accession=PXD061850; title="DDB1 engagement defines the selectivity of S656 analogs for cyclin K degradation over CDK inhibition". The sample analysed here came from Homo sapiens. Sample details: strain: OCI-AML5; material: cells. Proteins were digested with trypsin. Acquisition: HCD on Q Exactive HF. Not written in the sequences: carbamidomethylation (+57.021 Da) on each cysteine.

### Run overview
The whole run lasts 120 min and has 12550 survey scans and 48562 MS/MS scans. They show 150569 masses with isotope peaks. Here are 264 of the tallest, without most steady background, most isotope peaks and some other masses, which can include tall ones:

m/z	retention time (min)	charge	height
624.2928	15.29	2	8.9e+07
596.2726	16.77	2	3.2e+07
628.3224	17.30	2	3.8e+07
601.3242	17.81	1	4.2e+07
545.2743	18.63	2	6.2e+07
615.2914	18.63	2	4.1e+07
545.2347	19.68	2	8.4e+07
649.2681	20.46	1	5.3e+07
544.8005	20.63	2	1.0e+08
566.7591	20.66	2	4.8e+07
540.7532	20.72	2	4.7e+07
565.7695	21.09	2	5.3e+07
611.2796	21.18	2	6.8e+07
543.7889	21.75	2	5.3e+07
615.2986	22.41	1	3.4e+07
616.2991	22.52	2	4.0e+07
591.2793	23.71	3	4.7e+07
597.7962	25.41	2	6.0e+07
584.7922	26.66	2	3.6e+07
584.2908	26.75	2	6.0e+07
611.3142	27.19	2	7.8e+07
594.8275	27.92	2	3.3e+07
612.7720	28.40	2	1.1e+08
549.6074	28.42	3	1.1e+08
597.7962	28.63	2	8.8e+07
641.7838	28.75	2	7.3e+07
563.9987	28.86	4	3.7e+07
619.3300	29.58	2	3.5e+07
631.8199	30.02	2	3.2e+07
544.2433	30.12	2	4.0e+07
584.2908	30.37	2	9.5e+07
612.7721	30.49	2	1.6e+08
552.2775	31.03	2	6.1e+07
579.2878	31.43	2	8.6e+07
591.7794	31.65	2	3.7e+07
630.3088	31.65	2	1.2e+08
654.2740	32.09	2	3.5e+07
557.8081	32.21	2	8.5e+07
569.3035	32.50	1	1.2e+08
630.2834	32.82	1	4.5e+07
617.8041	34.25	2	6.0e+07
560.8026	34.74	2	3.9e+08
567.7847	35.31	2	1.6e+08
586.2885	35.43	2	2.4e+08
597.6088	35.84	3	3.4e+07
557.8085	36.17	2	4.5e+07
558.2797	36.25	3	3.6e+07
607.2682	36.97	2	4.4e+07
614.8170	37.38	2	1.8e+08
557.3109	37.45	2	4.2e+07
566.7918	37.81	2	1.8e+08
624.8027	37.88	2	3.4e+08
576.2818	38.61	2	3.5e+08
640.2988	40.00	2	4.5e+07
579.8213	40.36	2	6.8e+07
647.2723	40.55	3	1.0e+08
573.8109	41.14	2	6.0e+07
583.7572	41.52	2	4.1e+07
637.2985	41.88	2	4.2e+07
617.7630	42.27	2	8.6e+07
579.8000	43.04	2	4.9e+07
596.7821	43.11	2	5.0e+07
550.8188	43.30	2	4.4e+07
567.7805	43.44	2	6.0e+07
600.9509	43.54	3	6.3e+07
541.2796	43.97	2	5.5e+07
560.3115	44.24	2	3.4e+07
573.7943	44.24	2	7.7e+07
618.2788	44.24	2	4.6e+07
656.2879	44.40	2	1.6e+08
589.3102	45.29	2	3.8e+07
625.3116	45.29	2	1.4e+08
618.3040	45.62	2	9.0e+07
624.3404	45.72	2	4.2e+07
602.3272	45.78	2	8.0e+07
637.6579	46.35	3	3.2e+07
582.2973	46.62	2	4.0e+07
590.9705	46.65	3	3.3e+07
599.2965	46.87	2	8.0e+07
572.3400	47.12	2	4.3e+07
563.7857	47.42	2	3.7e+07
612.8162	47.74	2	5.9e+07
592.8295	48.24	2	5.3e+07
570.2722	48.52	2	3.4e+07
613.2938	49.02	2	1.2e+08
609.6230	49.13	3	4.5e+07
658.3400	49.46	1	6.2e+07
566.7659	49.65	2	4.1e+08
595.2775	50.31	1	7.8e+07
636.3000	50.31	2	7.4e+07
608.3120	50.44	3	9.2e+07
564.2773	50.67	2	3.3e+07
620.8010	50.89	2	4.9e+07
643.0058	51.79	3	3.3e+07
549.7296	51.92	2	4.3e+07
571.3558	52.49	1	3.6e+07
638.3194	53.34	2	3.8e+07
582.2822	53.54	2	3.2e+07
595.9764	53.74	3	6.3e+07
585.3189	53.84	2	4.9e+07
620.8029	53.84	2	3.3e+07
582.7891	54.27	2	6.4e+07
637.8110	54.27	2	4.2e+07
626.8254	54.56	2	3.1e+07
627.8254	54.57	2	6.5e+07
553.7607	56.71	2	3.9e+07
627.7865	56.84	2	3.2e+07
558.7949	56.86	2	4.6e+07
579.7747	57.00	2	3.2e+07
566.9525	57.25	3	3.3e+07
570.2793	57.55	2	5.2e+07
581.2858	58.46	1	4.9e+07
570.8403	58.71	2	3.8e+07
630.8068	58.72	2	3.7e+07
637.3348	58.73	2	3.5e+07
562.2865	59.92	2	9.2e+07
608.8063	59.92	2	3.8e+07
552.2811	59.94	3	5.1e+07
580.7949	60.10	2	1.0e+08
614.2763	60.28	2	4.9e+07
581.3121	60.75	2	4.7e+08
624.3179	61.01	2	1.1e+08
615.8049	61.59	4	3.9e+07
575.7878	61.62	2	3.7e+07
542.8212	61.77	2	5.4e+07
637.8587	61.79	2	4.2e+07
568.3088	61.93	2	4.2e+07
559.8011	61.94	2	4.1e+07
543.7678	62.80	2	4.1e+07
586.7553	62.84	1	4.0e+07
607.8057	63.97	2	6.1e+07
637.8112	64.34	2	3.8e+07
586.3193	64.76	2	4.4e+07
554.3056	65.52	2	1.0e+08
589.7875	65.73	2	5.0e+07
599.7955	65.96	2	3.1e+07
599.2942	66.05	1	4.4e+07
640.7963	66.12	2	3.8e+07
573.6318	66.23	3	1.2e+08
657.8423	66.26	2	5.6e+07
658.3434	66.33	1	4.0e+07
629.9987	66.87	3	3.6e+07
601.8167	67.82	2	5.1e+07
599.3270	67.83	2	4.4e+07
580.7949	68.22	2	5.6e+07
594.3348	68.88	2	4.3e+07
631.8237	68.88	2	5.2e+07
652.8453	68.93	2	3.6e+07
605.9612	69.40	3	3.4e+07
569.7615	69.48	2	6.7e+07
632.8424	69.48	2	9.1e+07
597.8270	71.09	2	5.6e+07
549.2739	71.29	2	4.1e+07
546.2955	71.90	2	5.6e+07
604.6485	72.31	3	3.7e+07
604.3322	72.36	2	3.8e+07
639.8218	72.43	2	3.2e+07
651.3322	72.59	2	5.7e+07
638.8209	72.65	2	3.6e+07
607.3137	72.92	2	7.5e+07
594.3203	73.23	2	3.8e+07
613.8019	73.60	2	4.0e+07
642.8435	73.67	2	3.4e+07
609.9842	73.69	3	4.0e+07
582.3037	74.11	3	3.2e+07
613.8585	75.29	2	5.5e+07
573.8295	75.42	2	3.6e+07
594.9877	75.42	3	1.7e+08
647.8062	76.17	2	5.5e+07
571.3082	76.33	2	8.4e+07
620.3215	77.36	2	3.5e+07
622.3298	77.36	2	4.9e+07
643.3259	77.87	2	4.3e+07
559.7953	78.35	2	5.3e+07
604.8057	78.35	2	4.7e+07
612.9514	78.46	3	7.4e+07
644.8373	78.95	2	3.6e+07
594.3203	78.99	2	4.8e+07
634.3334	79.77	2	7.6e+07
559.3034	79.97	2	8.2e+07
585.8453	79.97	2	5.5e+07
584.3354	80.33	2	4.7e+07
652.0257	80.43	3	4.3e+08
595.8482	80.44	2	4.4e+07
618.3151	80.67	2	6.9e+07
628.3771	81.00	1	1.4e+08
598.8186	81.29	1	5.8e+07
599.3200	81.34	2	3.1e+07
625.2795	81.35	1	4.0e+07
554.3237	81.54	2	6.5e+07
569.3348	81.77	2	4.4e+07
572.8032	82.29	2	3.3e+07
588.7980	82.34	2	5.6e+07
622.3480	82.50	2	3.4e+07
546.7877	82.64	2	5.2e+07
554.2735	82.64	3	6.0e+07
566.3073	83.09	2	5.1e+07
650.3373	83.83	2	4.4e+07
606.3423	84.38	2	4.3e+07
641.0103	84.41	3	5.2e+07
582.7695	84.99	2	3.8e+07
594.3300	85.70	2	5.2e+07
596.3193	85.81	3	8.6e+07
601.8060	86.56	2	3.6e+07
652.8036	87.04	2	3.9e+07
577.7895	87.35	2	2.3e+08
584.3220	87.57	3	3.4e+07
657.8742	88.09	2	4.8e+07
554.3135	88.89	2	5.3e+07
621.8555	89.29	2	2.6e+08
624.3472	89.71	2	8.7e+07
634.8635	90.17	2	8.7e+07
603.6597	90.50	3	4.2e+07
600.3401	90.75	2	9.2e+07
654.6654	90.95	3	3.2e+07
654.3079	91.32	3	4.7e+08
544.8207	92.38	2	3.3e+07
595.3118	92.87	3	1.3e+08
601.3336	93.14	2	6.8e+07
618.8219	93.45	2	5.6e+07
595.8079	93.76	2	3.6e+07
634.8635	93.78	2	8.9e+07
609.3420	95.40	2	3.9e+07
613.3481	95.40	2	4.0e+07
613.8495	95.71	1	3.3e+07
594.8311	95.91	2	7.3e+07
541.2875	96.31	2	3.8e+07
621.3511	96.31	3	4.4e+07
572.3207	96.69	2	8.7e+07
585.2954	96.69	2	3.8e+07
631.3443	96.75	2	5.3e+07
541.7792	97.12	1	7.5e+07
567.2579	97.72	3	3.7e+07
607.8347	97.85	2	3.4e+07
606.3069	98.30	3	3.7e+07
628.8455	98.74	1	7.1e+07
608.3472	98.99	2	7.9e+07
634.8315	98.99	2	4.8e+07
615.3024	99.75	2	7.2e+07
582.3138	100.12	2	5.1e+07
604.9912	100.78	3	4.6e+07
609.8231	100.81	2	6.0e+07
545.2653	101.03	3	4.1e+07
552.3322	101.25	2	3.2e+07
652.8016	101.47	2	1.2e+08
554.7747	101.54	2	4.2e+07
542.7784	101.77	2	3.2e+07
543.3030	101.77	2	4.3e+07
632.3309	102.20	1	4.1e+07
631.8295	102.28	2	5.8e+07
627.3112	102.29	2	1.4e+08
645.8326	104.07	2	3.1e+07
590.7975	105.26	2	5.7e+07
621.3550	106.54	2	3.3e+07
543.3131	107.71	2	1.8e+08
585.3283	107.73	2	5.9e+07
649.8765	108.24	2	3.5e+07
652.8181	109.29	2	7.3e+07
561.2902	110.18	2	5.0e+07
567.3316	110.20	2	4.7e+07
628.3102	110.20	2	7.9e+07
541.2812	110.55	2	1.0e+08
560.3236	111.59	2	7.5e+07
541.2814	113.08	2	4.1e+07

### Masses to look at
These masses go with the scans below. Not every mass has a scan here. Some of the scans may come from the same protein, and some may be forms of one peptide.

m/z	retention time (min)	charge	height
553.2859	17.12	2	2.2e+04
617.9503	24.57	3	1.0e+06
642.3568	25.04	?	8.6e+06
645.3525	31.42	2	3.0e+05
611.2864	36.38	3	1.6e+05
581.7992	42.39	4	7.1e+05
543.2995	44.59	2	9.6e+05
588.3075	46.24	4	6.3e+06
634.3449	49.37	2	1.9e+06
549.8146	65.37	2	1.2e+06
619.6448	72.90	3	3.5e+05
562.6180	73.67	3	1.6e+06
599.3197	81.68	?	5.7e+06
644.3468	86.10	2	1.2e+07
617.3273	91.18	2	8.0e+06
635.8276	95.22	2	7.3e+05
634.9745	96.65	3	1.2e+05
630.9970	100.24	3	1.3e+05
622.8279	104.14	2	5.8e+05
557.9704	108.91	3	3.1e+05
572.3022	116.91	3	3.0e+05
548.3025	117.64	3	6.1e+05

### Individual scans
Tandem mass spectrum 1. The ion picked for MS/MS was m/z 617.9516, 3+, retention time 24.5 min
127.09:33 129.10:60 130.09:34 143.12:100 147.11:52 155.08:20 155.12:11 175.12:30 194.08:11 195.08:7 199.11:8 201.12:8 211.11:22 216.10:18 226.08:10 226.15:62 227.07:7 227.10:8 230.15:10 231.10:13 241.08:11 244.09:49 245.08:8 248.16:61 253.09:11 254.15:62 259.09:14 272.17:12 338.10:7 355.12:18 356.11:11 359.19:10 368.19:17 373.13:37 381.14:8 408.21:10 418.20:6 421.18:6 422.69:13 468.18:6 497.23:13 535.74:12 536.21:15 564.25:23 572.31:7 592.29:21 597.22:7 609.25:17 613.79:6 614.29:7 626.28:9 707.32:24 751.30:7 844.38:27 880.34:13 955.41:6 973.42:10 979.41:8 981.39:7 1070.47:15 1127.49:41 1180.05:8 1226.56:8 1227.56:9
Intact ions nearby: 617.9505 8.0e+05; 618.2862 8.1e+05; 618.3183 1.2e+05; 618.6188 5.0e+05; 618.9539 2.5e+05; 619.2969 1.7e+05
Best candidate: (+26)-VQNEEVGPEHDSQETK
Confidence: probable
Labelled peaks:
ion	m/z
y1	147.11
y2	248.16
y5	592.29
y6	707.32
y7	844.38
y7++	422.69
y8	973.42
y9	1070.47
y9++	535.74
y10	1127.49
y10++	564.25
y11	1226.56
y11++	613.79
b2	254.15
b3	368.19
b4	497.23
b5	626.28
y1-H2O	129.10
y1-NH3	130.09
y2-H2O	230.15
y3-H2O	359.19
y8-H2O	955.41
b5-NH3	609.25
a2	226.15
int. GP-CO	127.09
int. GP	155.08
int. PE-CO	199.11
int. SQ	216.10
int. NE-H2O	226.08
int. PE	227.10
int. ET	231.10
int. EE-H2O	241.08
int. NE	244.09
int. HD	253.09
int. EE	259.09
int. NEE-H2O	355.12
int. NEE	373.13
int. GPEH	421.18
int. HDSQ	468.18
y11++ 13C	614.29
y11 13C	1227.56

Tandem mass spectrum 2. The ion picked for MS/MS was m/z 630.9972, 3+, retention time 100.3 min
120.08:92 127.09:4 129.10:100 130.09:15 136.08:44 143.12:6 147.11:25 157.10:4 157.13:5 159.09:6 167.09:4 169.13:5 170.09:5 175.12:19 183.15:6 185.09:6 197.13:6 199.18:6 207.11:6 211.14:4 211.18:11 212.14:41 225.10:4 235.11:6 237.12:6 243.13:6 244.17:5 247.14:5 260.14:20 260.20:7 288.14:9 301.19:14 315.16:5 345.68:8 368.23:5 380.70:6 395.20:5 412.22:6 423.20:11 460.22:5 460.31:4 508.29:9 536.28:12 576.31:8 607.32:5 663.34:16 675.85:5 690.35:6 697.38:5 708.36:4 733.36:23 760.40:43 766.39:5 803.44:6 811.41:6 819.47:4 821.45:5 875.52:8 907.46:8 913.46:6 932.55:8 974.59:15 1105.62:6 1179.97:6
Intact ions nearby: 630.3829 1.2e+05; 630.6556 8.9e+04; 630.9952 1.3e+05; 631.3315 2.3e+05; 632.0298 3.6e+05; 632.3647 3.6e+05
Best candidate: IPTSHLATYFPSFQGPK
Confidence: secure
Labelled peaks:
ion	m/z
y1	147.11
y2	244.17
y3	301.19
y5	576.31
y6	663.34
y7	760.40
y7++	380.70
y8	907.46
b2	211.14
b5	536.28
b8	821.45
y1-H2O	129.10
y1-NH3	130.09
y4-NH3	412.22
b8-H2O	803.44
a2	183.15
a5	508.29
int. PS-CO	157.10
int. PS	185.09
int. SF-CO	207.11
int. SH	225.10
int. SF	235.11
int. PTSH	423.20
int. PSFQ	460.22
int. PTSHLA	607.32
immonium F	120.08
immonium Y	136.08

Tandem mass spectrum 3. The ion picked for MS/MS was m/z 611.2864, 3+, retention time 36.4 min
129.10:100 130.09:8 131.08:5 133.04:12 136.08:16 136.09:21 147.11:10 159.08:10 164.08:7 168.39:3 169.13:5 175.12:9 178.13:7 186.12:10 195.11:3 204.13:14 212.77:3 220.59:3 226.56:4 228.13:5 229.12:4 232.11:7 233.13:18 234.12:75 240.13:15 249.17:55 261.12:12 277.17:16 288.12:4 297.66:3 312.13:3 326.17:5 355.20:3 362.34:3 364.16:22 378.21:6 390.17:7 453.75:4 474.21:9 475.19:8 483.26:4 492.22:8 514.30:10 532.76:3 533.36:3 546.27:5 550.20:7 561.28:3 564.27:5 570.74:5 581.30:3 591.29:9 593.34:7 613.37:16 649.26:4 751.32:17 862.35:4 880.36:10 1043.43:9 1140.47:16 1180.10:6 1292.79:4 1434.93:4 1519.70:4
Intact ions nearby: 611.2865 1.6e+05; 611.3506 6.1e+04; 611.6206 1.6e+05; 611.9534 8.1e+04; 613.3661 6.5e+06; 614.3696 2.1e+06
Best candidate: (+26)-IHTGEKPFKCDECGK
Confidence: probable
Labelled peaks:
ion	m/z
y1	147.11
y2	204.13
y3	364.16
y8	1043.43
y9	1140.47
y9++	570.74
b2	277.17
b3	378.21
b5	564.27
y1-H2O	129.10
y1-NH3	130.09
y2-H2O	186.12
y4-H2O	475.19
b5-H2O	546.27
a2	249.17
int. TGE	288.12
int. EKP	355.20
immonium C(cam)	133.04

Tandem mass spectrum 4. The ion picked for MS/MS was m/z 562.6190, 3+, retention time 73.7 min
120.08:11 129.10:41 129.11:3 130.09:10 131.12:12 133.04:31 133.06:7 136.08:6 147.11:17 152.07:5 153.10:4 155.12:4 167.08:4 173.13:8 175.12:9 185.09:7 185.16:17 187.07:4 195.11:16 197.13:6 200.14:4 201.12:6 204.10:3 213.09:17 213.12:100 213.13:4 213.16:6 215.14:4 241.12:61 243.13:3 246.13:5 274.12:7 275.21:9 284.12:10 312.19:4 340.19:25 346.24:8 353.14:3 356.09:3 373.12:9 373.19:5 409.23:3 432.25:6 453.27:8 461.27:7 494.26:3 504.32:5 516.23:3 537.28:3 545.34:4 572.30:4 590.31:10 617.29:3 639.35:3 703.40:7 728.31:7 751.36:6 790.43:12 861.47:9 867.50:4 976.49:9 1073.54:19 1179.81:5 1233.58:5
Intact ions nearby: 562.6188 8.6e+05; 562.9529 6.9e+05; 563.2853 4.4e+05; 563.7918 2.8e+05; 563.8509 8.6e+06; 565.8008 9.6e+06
Best candidate: (+26)-DVVICPDASLEDAKK
Confidence: probable
Labelled peaks:
ion	m/z
y1	147.11
y2	275.21
y3	346.24
y4	461.27
y5	590.31
y6	703.40
y7	790.43
y8	861.47
y9	976.49
y10	1073.54
y10++	537.28
y11	1233.58
y11++	617.29
b2	241.12
b3	340.19
b4	453.27
y1-H2O	129.10
y1-NH3	130.09
y5-H2O	572.30
a2	213.12
a3	312.19
int. SL-CO	173.13
int. PD-CO	185.09
int. VI-CO	185.16
int. DA	187.07
int. AK	200.14
int. SL	201.12
int. PD	213.09
int. VI	213.16
int. LE-CO	215.14
int. LE	243.13
int. IC-CO	246.13
int. IC	274.12
int. PDA	284.12
int. CPD	373.12
int. VIC	373.19
immonium C(cam)	133.04

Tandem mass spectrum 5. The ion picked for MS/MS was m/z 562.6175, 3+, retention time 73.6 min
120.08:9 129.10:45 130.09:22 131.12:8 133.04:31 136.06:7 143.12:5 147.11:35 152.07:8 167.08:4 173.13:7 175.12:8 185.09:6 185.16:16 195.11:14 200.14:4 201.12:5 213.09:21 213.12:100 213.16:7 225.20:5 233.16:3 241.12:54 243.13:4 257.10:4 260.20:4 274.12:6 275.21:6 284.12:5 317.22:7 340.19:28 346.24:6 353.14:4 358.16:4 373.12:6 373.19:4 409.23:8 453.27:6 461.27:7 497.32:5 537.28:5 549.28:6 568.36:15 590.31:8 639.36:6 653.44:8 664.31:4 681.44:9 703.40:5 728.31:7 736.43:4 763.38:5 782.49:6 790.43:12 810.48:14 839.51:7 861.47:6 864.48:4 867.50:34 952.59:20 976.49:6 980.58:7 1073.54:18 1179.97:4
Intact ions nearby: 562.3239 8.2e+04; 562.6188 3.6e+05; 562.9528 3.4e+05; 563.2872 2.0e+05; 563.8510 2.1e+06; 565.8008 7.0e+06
The same precursor as scan 4 and at about the same time. Recurring here: scan 4's y4, y5, y6, y7, y8, y9, y10 and y10++.
Best candidate: (+26)-DVVICPDASLEDAKK
Confidence: probable
Labelled peaks:
ion	m/z
y1	147.11
y2	275.21
y3	346.24
y4	461.27
y5	590.31
y6	703.40
y7	790.43
y8	861.47
y9	976.49
y10	1073.54
y10++	537.28
b2	241.12
b3	340.19
b4	453.27
y1-H2O	129.10
y1-NH3	130.09
a2	213.12
int. SL-CO	173.13
int. PD-CO	185.09
int. VI-CO	185.16
int. AK	200.14
int. SL	201.12
int. PD	213.09
int. VI	213.16
int. LE	243.13
int. IC	274.12
int. PDA	284.12
int. LED	358.16
int. CPD	373.12
int. VIC	373.19
immonium C(cam)	133.04

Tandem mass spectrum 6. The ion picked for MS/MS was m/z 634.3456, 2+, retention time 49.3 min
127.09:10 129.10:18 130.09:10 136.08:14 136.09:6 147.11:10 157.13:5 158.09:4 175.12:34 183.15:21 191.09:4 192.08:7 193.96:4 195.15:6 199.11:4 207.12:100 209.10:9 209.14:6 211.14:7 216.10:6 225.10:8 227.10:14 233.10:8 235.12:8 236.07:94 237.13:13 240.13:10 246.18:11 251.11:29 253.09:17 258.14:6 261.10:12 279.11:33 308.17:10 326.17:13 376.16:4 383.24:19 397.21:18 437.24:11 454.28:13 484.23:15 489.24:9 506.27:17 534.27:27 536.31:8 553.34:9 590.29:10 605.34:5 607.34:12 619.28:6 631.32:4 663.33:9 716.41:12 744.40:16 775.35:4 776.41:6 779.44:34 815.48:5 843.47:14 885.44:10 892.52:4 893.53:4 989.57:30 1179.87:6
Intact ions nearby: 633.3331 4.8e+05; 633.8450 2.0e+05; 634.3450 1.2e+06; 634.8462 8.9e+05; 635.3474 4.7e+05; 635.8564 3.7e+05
Best candidate: (+26)-DHPLPEVAHVK
Confidence: favoured
Labelled peaks:
ion	m/z
y1	147.11
y2	246.18
y3	383.24
y4	454.28
y5	553.34
y7	779.44
y8	892.52
y9	989.57
b2	279.11
b3	376.16
b4	489.24
b8	885.44
y1-H2O	129.10
y1-NH3	130.09
b2-H2O	261.10
a2	251.11
int. VAH	308.17
int. PEV	326.17
int. PEVA	397.21
int. PLPE	437.24
int. PEVAH	534.27
int. PLPEV	536.31
int. PLPEVA	607.34
y8 13C	893.53

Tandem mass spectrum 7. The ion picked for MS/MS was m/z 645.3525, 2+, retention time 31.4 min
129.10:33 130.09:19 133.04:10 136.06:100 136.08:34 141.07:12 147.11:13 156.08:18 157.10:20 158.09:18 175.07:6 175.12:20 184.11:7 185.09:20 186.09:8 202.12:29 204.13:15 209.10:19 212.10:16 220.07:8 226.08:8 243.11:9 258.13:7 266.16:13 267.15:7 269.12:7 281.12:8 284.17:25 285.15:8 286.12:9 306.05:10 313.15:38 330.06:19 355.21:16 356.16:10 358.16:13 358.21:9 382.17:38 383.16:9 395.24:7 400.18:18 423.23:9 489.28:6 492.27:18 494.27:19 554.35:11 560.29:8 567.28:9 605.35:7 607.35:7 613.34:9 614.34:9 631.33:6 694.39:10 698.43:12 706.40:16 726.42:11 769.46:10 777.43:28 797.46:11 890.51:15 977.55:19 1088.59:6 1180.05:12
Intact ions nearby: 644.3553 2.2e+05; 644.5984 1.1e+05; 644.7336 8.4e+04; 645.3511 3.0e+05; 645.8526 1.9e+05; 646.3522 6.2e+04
Best candidate: (+26)-TGQSLATLHAHK
Confidence: probable
Labelled peaks:
ion	m/z
y1	147.11
y2	284.17
y3	355.21
y4	492.27
y5	605.35
y6	706.40
y7	777.43
y8	890.51
y9	977.55
y9++	489.28
b2	185.09
b3	313.15
b4	400.18
y1-H2O	129.10
y1-NH3	130.09
y2-H2O	266.16
y10-NH3	1088.59
b4-H2O	382.17
b4-NH3	383.16
a2	157.10
a3	285.15
int. ATLH	423.23

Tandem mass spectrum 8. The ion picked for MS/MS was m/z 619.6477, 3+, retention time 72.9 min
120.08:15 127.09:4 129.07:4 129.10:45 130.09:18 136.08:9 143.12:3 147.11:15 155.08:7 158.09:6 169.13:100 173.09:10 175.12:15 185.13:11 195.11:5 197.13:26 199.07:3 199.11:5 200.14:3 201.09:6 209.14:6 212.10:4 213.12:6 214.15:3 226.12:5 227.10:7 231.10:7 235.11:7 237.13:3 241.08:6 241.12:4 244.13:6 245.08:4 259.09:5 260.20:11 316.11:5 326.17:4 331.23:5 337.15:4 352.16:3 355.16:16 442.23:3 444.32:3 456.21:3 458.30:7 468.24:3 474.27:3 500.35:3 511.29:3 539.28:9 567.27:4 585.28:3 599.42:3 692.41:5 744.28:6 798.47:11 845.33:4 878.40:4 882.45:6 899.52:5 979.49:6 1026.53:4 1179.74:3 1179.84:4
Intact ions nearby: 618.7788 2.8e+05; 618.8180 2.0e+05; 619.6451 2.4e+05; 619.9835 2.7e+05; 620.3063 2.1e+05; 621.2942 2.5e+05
Best candidate: (+26)-AVEEEDKMTPEQLAIK
Confidence: probable
Labelled peaks:
ion	m/z
y1	147.11
y2	260.20
y3	331.23
y4	444.32
y7	798.47
y8	899.52
b2	197.13
b3	326.17
y1-H2O	129.10
y1-NH3	130.09
a2	169.13
int. PEQ-H2O	337.15
int. PEQ	355.16
int. EQLA	442.23
int. TPEQ	456.21
int. PEQL	468.24
int. PEQLA	539.28

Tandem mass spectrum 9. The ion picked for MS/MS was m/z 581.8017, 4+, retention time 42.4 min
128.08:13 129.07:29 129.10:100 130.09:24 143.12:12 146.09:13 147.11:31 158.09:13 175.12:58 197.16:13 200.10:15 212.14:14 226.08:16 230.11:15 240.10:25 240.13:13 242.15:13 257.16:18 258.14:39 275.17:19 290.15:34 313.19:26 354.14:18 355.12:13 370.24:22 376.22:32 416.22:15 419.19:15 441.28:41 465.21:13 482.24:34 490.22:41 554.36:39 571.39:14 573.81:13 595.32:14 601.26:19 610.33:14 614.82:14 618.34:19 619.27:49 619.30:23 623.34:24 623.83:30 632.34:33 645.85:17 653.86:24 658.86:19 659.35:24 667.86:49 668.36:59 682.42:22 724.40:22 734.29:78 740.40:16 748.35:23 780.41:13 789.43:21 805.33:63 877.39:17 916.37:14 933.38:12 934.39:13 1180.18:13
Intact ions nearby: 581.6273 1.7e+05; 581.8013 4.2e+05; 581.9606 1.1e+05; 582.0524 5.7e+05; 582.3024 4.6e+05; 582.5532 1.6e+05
Best candidate: KSEHLSVRPQTALEENETQK
Confidence: secure
Labelled peaks:
ion	m/z
y1	147.11
y2	275.17
y3	376.22
y5	619.30
y6	748.35
y7	877.39
b4	482.24
b5	595.32
b11++	632.34
b12++	667.86
b13++	724.40
y1-H2O	129.10
y1-NH3	130.09
y2-H2O	257.16
y2-NH3	258.14
b4-NH3	465.21
b11-H2O++	623.34
b11-NH3++	623.83
b12-H2O++	658.86
b12-NH3++	659.35
b14-NH3++	780.41
int. SEH	354.14
b12++ 13C	668.36

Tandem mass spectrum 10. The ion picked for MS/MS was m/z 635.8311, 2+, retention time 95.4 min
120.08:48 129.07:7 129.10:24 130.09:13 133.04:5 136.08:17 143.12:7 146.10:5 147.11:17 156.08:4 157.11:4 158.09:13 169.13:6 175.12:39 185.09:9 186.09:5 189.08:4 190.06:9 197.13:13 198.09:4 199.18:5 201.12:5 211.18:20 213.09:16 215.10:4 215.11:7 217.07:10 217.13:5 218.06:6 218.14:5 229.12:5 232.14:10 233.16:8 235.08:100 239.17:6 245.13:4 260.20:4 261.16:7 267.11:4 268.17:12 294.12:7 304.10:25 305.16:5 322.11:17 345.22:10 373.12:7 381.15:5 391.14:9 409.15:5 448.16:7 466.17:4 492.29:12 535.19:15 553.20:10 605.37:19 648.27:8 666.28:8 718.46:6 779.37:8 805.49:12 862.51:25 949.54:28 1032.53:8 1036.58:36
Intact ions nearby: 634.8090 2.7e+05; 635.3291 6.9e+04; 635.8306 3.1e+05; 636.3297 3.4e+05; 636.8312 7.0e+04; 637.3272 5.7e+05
Best candidate: HN(-nh3)SSGSILFLGR
Confidence: favoured
Labelled peaks:
ion	m/z
y1	175.12
y2	232.14
y3	345.22
y4	492.29
y5	605.37
y6	718.46
y7	805.49
y8	862.51
y9	949.54
y10	1036.58
b2	235.08
b3	322.11
b4	409.15
b5	466.17
b6	553.20
b7	666.28
b8	779.37
y1-H2O	157.11
y1-NH3	158.09
y2-NH3	215.11
b2-H2O	217.07
b2-NH3	218.06
b3-H2O	304.10
b4-H2O	391.14
b5-H2O	448.16
b6-H2O	535.19
b7-H2O	648.27
a3	294.12
a4	381.15
int. SI	201.12
int. LF-CO	233.16
int. LF	261.16
immonium F	120.08

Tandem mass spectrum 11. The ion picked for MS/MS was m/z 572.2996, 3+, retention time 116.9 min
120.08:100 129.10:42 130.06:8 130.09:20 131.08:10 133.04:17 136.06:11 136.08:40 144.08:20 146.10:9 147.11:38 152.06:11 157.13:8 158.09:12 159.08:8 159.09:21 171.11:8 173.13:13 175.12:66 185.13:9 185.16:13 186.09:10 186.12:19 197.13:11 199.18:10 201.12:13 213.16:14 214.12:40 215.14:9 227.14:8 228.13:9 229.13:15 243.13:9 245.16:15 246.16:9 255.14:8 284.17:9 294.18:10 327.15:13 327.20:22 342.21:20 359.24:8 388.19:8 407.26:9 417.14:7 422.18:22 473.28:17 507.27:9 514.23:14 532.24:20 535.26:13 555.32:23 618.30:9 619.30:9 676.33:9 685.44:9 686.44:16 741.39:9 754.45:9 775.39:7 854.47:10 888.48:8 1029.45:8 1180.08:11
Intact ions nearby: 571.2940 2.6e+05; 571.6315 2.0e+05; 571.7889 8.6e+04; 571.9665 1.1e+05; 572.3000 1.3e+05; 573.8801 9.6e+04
Best candidate: (+26)-VFDSGVMVIELQSHK
Confidence: uncertain
Labelled peaks:
ion	m/z
y1	147.11
y2	284.17
y6	741.39
y7	854.47
b3	388.19
b5	532.24
y1-H2O	129.10
y1-NH3	130.09
b5-H2O	514.23
a2	245.16
immonium F	120.08

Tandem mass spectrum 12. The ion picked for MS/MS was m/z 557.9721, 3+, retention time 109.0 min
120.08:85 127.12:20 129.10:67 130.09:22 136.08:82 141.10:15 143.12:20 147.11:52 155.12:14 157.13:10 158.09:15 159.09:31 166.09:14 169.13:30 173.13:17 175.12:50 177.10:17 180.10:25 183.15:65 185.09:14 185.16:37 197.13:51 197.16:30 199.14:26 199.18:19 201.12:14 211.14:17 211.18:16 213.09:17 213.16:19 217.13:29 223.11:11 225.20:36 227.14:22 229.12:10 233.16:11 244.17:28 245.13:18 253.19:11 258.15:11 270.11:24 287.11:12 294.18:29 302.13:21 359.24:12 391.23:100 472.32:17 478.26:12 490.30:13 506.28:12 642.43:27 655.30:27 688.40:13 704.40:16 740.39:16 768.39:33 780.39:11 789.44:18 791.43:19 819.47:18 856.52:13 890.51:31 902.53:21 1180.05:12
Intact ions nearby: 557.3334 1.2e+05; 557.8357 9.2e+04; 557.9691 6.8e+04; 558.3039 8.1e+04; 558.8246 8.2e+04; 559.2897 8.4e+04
Best candidate: (+26)-KAQDEGLLSDVVPFK
Confidence: favoured
Labelled peaks:
ion	m/z
y1	147.11
y2	294.18
y3	391.23
y4	490.30
y6	704.40
y7	791.43
b1	155.12
b6	655.30
b7	768.39
y1-H2O	129.10
y1-NH3	130.09
a1	127.12
a7	740.39
int. SDV	302.13
immonium F	120.08

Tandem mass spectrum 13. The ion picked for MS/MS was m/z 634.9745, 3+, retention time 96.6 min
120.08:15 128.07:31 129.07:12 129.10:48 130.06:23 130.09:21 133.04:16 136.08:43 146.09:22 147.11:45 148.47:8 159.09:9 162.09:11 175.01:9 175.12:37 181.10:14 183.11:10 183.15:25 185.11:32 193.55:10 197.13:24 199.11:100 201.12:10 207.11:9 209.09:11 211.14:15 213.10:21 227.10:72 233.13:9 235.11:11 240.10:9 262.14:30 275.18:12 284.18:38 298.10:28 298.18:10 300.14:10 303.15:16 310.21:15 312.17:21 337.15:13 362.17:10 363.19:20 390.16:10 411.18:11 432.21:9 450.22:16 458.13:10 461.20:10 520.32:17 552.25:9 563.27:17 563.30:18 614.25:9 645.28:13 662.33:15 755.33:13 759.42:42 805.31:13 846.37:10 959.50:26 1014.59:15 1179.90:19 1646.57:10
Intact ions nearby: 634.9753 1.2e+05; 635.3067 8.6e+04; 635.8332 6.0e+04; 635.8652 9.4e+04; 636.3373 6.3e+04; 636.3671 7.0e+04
Best candidate: (+26)-EAYALCHCLPVLSTDK
Confidence: probable
Labelled peaks:
ion	m/z
y1	147.11
y2	262.14
y3	363.19
y4	450.22
y5	563.30
y7	759.42
b2	227.10
b3	390.16
b4	461.20
y1-H2O	129.10
y1-NH3	130.09
y4-H2O	432.21
b2-H2O	209.09
a1	128.07
a2	199.11
a3	362.17
int. LPV	310.21
int. LCH	411.18
int. CHC	458.13
immonium C(cam)	133.04
immonium Y	136.08

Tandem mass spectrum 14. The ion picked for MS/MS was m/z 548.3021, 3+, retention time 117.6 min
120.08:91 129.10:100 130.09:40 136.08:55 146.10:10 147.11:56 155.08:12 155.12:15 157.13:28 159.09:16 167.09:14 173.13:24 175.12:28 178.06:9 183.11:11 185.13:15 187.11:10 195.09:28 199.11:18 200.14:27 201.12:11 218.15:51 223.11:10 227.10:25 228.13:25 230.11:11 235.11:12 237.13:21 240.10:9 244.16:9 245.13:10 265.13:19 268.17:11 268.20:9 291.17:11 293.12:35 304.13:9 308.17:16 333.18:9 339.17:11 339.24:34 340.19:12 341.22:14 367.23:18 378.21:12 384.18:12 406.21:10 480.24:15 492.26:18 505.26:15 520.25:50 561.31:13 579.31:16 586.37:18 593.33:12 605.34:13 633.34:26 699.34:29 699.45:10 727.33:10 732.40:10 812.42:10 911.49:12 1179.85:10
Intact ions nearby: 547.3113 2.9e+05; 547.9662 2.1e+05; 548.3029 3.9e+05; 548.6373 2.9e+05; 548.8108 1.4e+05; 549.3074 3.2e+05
Best candidate: not identified

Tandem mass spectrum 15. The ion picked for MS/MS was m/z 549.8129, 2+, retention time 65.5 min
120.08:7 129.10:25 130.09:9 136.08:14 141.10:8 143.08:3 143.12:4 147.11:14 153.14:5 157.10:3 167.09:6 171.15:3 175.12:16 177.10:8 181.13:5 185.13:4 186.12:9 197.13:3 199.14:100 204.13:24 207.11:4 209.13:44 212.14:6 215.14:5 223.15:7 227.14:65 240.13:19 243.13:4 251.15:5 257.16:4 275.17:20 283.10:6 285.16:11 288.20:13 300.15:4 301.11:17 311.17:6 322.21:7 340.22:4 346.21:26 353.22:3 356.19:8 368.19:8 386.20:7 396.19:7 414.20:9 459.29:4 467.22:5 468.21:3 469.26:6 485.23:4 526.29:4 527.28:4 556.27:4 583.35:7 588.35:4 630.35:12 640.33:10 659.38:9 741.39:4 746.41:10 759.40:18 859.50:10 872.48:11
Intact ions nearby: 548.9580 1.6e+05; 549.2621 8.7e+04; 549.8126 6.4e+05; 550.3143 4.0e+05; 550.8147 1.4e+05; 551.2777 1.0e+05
Best candidate: (+26)-ISIEGNIAAGK
Confidence: probable
Labelled peaks:
ion	m/z
y1	147.11
y2	204.13
y3	275.17
y4	346.21
y5	459.29
y7	630.35
y8	759.40
y9	872.48
b2	227.14
b3	340.22
b4	469.26
b5	526.29
b6	640.33
y1-H2O	129.10
y1-NH3	130.09
y2-H2O	186.12
y3-H2O	257.16
y8-H2O	741.39
b2-H2O	209.13
b3-H2O	322.21
a2	199.14
int. AA	143.08
int. IA	185.13
int. IE-CO	215.14
int. IE	243.13
int. EGN-H2O	283.10
int. GNI	285.16
int. IEG	300.15
int. EGN	301.11
int. GNIA	356.19
int. IEGN	414.20

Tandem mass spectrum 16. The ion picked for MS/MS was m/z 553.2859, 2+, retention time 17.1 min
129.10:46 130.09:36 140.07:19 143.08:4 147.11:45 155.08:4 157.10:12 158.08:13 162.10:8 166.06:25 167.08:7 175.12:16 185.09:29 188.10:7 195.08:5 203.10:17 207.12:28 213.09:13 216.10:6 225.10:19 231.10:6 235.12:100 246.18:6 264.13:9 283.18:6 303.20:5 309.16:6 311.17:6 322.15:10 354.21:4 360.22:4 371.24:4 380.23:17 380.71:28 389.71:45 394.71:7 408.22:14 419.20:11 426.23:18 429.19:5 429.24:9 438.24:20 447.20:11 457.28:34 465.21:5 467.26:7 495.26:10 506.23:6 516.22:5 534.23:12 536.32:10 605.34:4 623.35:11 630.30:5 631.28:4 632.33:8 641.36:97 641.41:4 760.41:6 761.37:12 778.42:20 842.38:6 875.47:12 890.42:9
Best candidate: ETPHSPPGGVK
Confidence: secure
Labelled peaks:
ion	m/z
y1	147.11
y2	246.18
y3	303.20
y4	360.22
y5	457.28
y7	641.36
y8	778.42
y8++	389.71
y9	875.47
y9++	438.24
b2	231.10
b4	465.21
y1-H2O	129.10
y1-NH3	130.09
y7-H2O	623.35
y8-H2O	760.41
y8-H2O++	380.71
y9-H2O++	429.24
b2-H2O	213.09
b4-H2O	447.20
b5-H2O	534.23
b6-H2O	631.28
b9-H2O	842.38
a2	203.10
int. PG	155.08
int. GV	157.10
int. SP-H2O	167.08
int. SP	185.09
int. PH-CO	207.12
int. HS	225.10
int. PH	235.12
int. PPGG	309.16
int. PGGV	311.17
int. PHS	322.15
int. PPGGV	408.22
int. PHSP	419.20

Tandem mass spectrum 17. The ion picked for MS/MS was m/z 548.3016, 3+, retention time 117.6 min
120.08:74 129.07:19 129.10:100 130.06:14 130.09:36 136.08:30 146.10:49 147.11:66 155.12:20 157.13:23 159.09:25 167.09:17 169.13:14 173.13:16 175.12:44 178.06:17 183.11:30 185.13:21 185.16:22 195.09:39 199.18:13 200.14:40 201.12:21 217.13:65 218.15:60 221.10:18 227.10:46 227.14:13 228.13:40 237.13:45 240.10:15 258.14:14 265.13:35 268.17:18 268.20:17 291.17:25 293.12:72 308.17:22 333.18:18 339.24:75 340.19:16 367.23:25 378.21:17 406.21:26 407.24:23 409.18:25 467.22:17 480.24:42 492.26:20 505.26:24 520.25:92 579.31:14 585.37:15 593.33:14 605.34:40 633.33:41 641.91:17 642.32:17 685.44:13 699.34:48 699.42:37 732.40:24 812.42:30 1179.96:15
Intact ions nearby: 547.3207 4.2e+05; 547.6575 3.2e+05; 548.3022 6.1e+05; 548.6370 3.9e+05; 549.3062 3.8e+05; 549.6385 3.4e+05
Best candidate: unassigned

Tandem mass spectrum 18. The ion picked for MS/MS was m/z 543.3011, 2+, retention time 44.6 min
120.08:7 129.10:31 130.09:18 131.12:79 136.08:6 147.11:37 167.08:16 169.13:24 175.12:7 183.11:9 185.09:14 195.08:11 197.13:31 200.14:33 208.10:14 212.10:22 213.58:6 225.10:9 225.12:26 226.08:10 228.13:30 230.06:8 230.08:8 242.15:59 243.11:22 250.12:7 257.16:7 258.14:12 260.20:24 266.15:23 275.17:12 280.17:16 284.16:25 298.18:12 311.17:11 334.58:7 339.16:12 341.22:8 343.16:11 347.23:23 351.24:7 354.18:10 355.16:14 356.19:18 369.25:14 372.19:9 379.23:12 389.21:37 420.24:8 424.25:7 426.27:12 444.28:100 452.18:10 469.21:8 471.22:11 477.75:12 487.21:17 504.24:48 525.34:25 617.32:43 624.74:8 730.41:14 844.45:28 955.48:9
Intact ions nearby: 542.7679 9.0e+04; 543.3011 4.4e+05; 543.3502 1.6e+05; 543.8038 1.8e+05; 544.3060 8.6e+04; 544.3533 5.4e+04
Best candidate: LQNIIDNQK
Confidence: secure
Labelled peaks:
ion	m/z
y1	147.11
y2	275.17
y3	389.21
y4	504.24
y5	617.32
y6	730.41
y7	844.45
b2	242.15
b3	356.19
y1-H2O	129.10
y1-NH3	130.09
y2-H2O	257.16
y2-NH3	258.14
y3-NH3	372.19
y4-NH3	487.21
y8-NH3	955.48
y8-H2O++	477.75
b2-NH3	225.12
b3-NH3	339.16
int. NII	341.22
int. IDN	343.16
int. IDNQ	471.22

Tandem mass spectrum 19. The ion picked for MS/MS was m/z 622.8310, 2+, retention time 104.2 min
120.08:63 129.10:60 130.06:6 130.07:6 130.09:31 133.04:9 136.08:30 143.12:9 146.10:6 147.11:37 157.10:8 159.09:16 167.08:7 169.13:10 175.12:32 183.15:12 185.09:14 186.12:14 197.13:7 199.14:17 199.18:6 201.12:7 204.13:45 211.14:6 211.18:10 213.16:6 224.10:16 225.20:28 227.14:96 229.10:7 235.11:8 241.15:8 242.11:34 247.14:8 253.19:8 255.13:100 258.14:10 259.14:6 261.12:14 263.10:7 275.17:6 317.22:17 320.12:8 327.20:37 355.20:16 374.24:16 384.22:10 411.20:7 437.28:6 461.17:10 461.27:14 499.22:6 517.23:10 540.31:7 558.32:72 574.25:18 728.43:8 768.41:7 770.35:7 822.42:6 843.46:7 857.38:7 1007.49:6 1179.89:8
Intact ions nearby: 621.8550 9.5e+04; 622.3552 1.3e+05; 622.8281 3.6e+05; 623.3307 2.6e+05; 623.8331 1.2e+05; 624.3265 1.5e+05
Best candidate: (+26)-LDFDGLPSGIGK
Confidence: probable
Labelled peaks:
ion	m/z
y1	147.11
y2	204.13
y3	317.22
y4	374.24
y5	461.27
y6	558.32
y8	728.43
y9	843.46
b2	255.13
b4	517.23
b5	574.25
y1-H2O	129.10
y1-NH3	130.09
y2-H2O	186.12
y6-H2O	540.31
y7-H2O++	327.20
b4-H2O	499.22
a2	227.14
int. PS-CO	157.10
int. PS-H2O	167.08
int. LP-CO	183.15
int. PS	185.09
int. LP	211.14
int. PSG-H2O	224.10
int. DF-CO	235.11
int. PSG	242.11
int. SGI	258.14
int. DF	263.10
int. FDG	320.12
int. GLPS	355.20
immonium F	120.08

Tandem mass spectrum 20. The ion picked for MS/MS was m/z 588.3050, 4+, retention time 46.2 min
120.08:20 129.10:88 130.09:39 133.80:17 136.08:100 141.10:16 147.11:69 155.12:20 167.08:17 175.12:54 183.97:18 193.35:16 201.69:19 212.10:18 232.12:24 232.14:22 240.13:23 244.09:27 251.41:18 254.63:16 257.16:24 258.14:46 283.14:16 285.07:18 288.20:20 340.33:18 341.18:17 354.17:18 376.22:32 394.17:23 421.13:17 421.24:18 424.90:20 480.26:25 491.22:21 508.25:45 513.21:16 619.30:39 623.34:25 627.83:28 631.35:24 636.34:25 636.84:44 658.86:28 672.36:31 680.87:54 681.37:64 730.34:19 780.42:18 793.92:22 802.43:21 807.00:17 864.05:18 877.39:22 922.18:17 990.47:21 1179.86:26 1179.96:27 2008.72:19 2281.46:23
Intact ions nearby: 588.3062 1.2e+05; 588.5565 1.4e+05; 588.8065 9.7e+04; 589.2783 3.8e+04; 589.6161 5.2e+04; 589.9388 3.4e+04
Best candidate: (+26)-KSEHLSVRPQTALEENETQK
Confidence: uncertain
Labelled peaks:
ion	m/z
y1	147.11
y3	376.22
y5	619.30
y7	877.39
y8	990.47
b1	155.12
b4	508.25
b4++	254.63
b12++	680.87
y1-H2O	129.10
y1-NH3	130.09
y2-H2O	257.16
y2-NH3	258.14
y6-H2O	730.34
b3-NH3	354.17
b4-NH3	491.22
b11-H2O++	636.34
b11-NH3++	636.84
b12-NH3++	672.36
a4	480.26
b12++ 13C	681.37

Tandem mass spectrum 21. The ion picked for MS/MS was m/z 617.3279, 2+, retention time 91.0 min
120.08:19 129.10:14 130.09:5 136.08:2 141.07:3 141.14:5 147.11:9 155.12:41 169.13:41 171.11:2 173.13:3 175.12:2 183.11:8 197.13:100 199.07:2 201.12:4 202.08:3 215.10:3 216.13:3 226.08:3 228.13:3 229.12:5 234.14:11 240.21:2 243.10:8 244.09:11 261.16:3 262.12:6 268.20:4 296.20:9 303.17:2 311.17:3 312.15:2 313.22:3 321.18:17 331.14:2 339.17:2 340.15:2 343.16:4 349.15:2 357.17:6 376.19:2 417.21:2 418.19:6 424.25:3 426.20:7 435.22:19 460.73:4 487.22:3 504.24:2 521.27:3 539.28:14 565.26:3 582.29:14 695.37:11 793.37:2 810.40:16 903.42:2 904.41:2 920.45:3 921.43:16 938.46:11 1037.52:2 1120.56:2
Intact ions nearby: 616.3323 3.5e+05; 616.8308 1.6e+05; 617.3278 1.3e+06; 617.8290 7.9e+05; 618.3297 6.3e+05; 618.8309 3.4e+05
Best candidate: (+26)-LGVQDLFNSSK
Confidence: probable
Labelled peaks:
ion	m/z
y1	147.11
y2	234.14
y3	321.18
y4	435.22
y5	582.29
y6	695.37
y7	810.40
y8	938.46
y9	1037.52
b2	197.13
b3	296.20
b4	424.25
b5	539.28
y1-H2O	129.10
y1-NH3	130.09
y2-H2O	216.13
y3-H2O	303.17
y4-H2O	417.21
y4-NH3	418.19
y5-NH3	565.26
y7-NH3	793.37
y8-H2O	920.45
y8-NH3	921.43
y8-H2O++	460.73
b5-H2O	521.27
a2	169.13
a3	268.20
int. DL-CO	201.12
int. NS	202.08
int. VQ	228.13
int. DL	229.12
int. QD	244.09
int. FN	262.12
int. FNS-H2O	331.14
int. VQD	343.16
int. FNS	349.15
int. QDL	357.17
int. DLF	376.19
int. QDLF	504.24
immonium F	120.08

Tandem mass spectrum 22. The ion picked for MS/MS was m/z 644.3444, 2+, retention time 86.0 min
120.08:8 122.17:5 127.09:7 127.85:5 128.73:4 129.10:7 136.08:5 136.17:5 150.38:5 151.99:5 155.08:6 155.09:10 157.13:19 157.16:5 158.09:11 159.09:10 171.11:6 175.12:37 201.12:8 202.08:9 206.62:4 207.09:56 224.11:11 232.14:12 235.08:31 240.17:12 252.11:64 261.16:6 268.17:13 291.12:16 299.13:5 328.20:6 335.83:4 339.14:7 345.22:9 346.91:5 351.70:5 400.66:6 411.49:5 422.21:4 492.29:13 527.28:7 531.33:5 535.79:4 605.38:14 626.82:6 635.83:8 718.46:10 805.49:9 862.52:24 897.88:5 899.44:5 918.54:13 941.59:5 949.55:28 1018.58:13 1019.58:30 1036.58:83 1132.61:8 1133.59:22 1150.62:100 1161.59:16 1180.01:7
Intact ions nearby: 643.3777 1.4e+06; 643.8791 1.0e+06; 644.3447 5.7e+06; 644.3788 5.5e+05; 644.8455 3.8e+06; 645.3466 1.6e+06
Best candidate: HNSSGSILFLGR
Confidence: secure
Labelled peaks:
ion	m/z
y1	175.12
y2	232.14
y3	345.22
y4	492.29
y5	605.38
y6	718.46
y7	805.49
y8	862.52
y9	949.55
y10	1036.58
y11	1150.62
b2	252.11
b3	339.14
y1-NH3	158.09
y3-NH3	328.20
y10-H2O	1018.58
y11-H2O	1132.61
y11-NH3	1133.59
b2-NH3	235.08
a2	224.11
precursor-NH3++	635.83
int. LG	171.11
int. SI	201.12
int. NS	202.08
int. LF	261.16
immonium F	120.08

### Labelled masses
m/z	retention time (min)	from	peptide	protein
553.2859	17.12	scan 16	ETPHSPPGGVK	RCSD1
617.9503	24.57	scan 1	(+26)-VQNEEVGPEHDSQETK	RCSD1
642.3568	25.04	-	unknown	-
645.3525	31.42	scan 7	(+26)-TGQSLATLHAHK	WDR33
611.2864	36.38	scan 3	(+26)-IHTGEKPFKCDECGK	ZNF75D
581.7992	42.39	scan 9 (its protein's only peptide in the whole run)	KSEHLSVRPQTALEENETQK	MRPS23 (rests on one peptide)
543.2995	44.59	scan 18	LQNIIDNQK	NDC80
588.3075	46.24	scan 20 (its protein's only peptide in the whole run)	(+26)-KSEHLSVRPQTALEENETQK (only a guess)	MRPS23, if the peptide is right (rests on one peptide)
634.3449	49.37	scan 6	(+26)-DHPLPEVAHVK (uncertain)	COX4I1, if the peptide is right
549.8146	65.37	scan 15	(+26)-ISIEGNIAAGK	DCK
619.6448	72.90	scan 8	(+26)-AVEEEDKMTPEQLAIK	PSMD14
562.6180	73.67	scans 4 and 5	(+26)-DVVICPDASLEDAKK	PARK7
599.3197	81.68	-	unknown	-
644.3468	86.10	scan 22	HNSSGSILFLGR	SERPINB1
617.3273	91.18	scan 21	(+26)-LGVQDLFNSSK	SERPINB1
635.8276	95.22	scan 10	HN(-nh3)SSGSILFLGR (uncertain)	SERPINB1, if the peptide is right
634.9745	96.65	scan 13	(+26)-EAYALCHCLPVLSTDK	COPS6
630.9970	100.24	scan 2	IPTSHLATYFPSFQGPK	GNA15
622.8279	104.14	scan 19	(+26)-LDFDGLPSGIGK	FLII
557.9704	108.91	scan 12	(+26)-KAQDEGLLSDVVPFK (uncertain)	HADHB, if the peptide is right
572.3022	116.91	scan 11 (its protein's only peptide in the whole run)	(+26)-VFDSGVMVIELQSHK (only a guess)	VPS36, if the peptide is right (rests on one peptide)
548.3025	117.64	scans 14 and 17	unknown	-

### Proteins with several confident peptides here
- Scans 1 and 16: 2 peptides of CapZ-interacting protein (RCSD1, Q6JBY9). These scans cover residues 322-337 and 347-357 of its 416 residues.
- Scans 21 and 22: 2 peptides of Leukocyte elastase inhibitor (SERPINB1, P30740). These scans cover residues 291-301 and 364-375 of its 379 residues. Scan 10 may belong here too.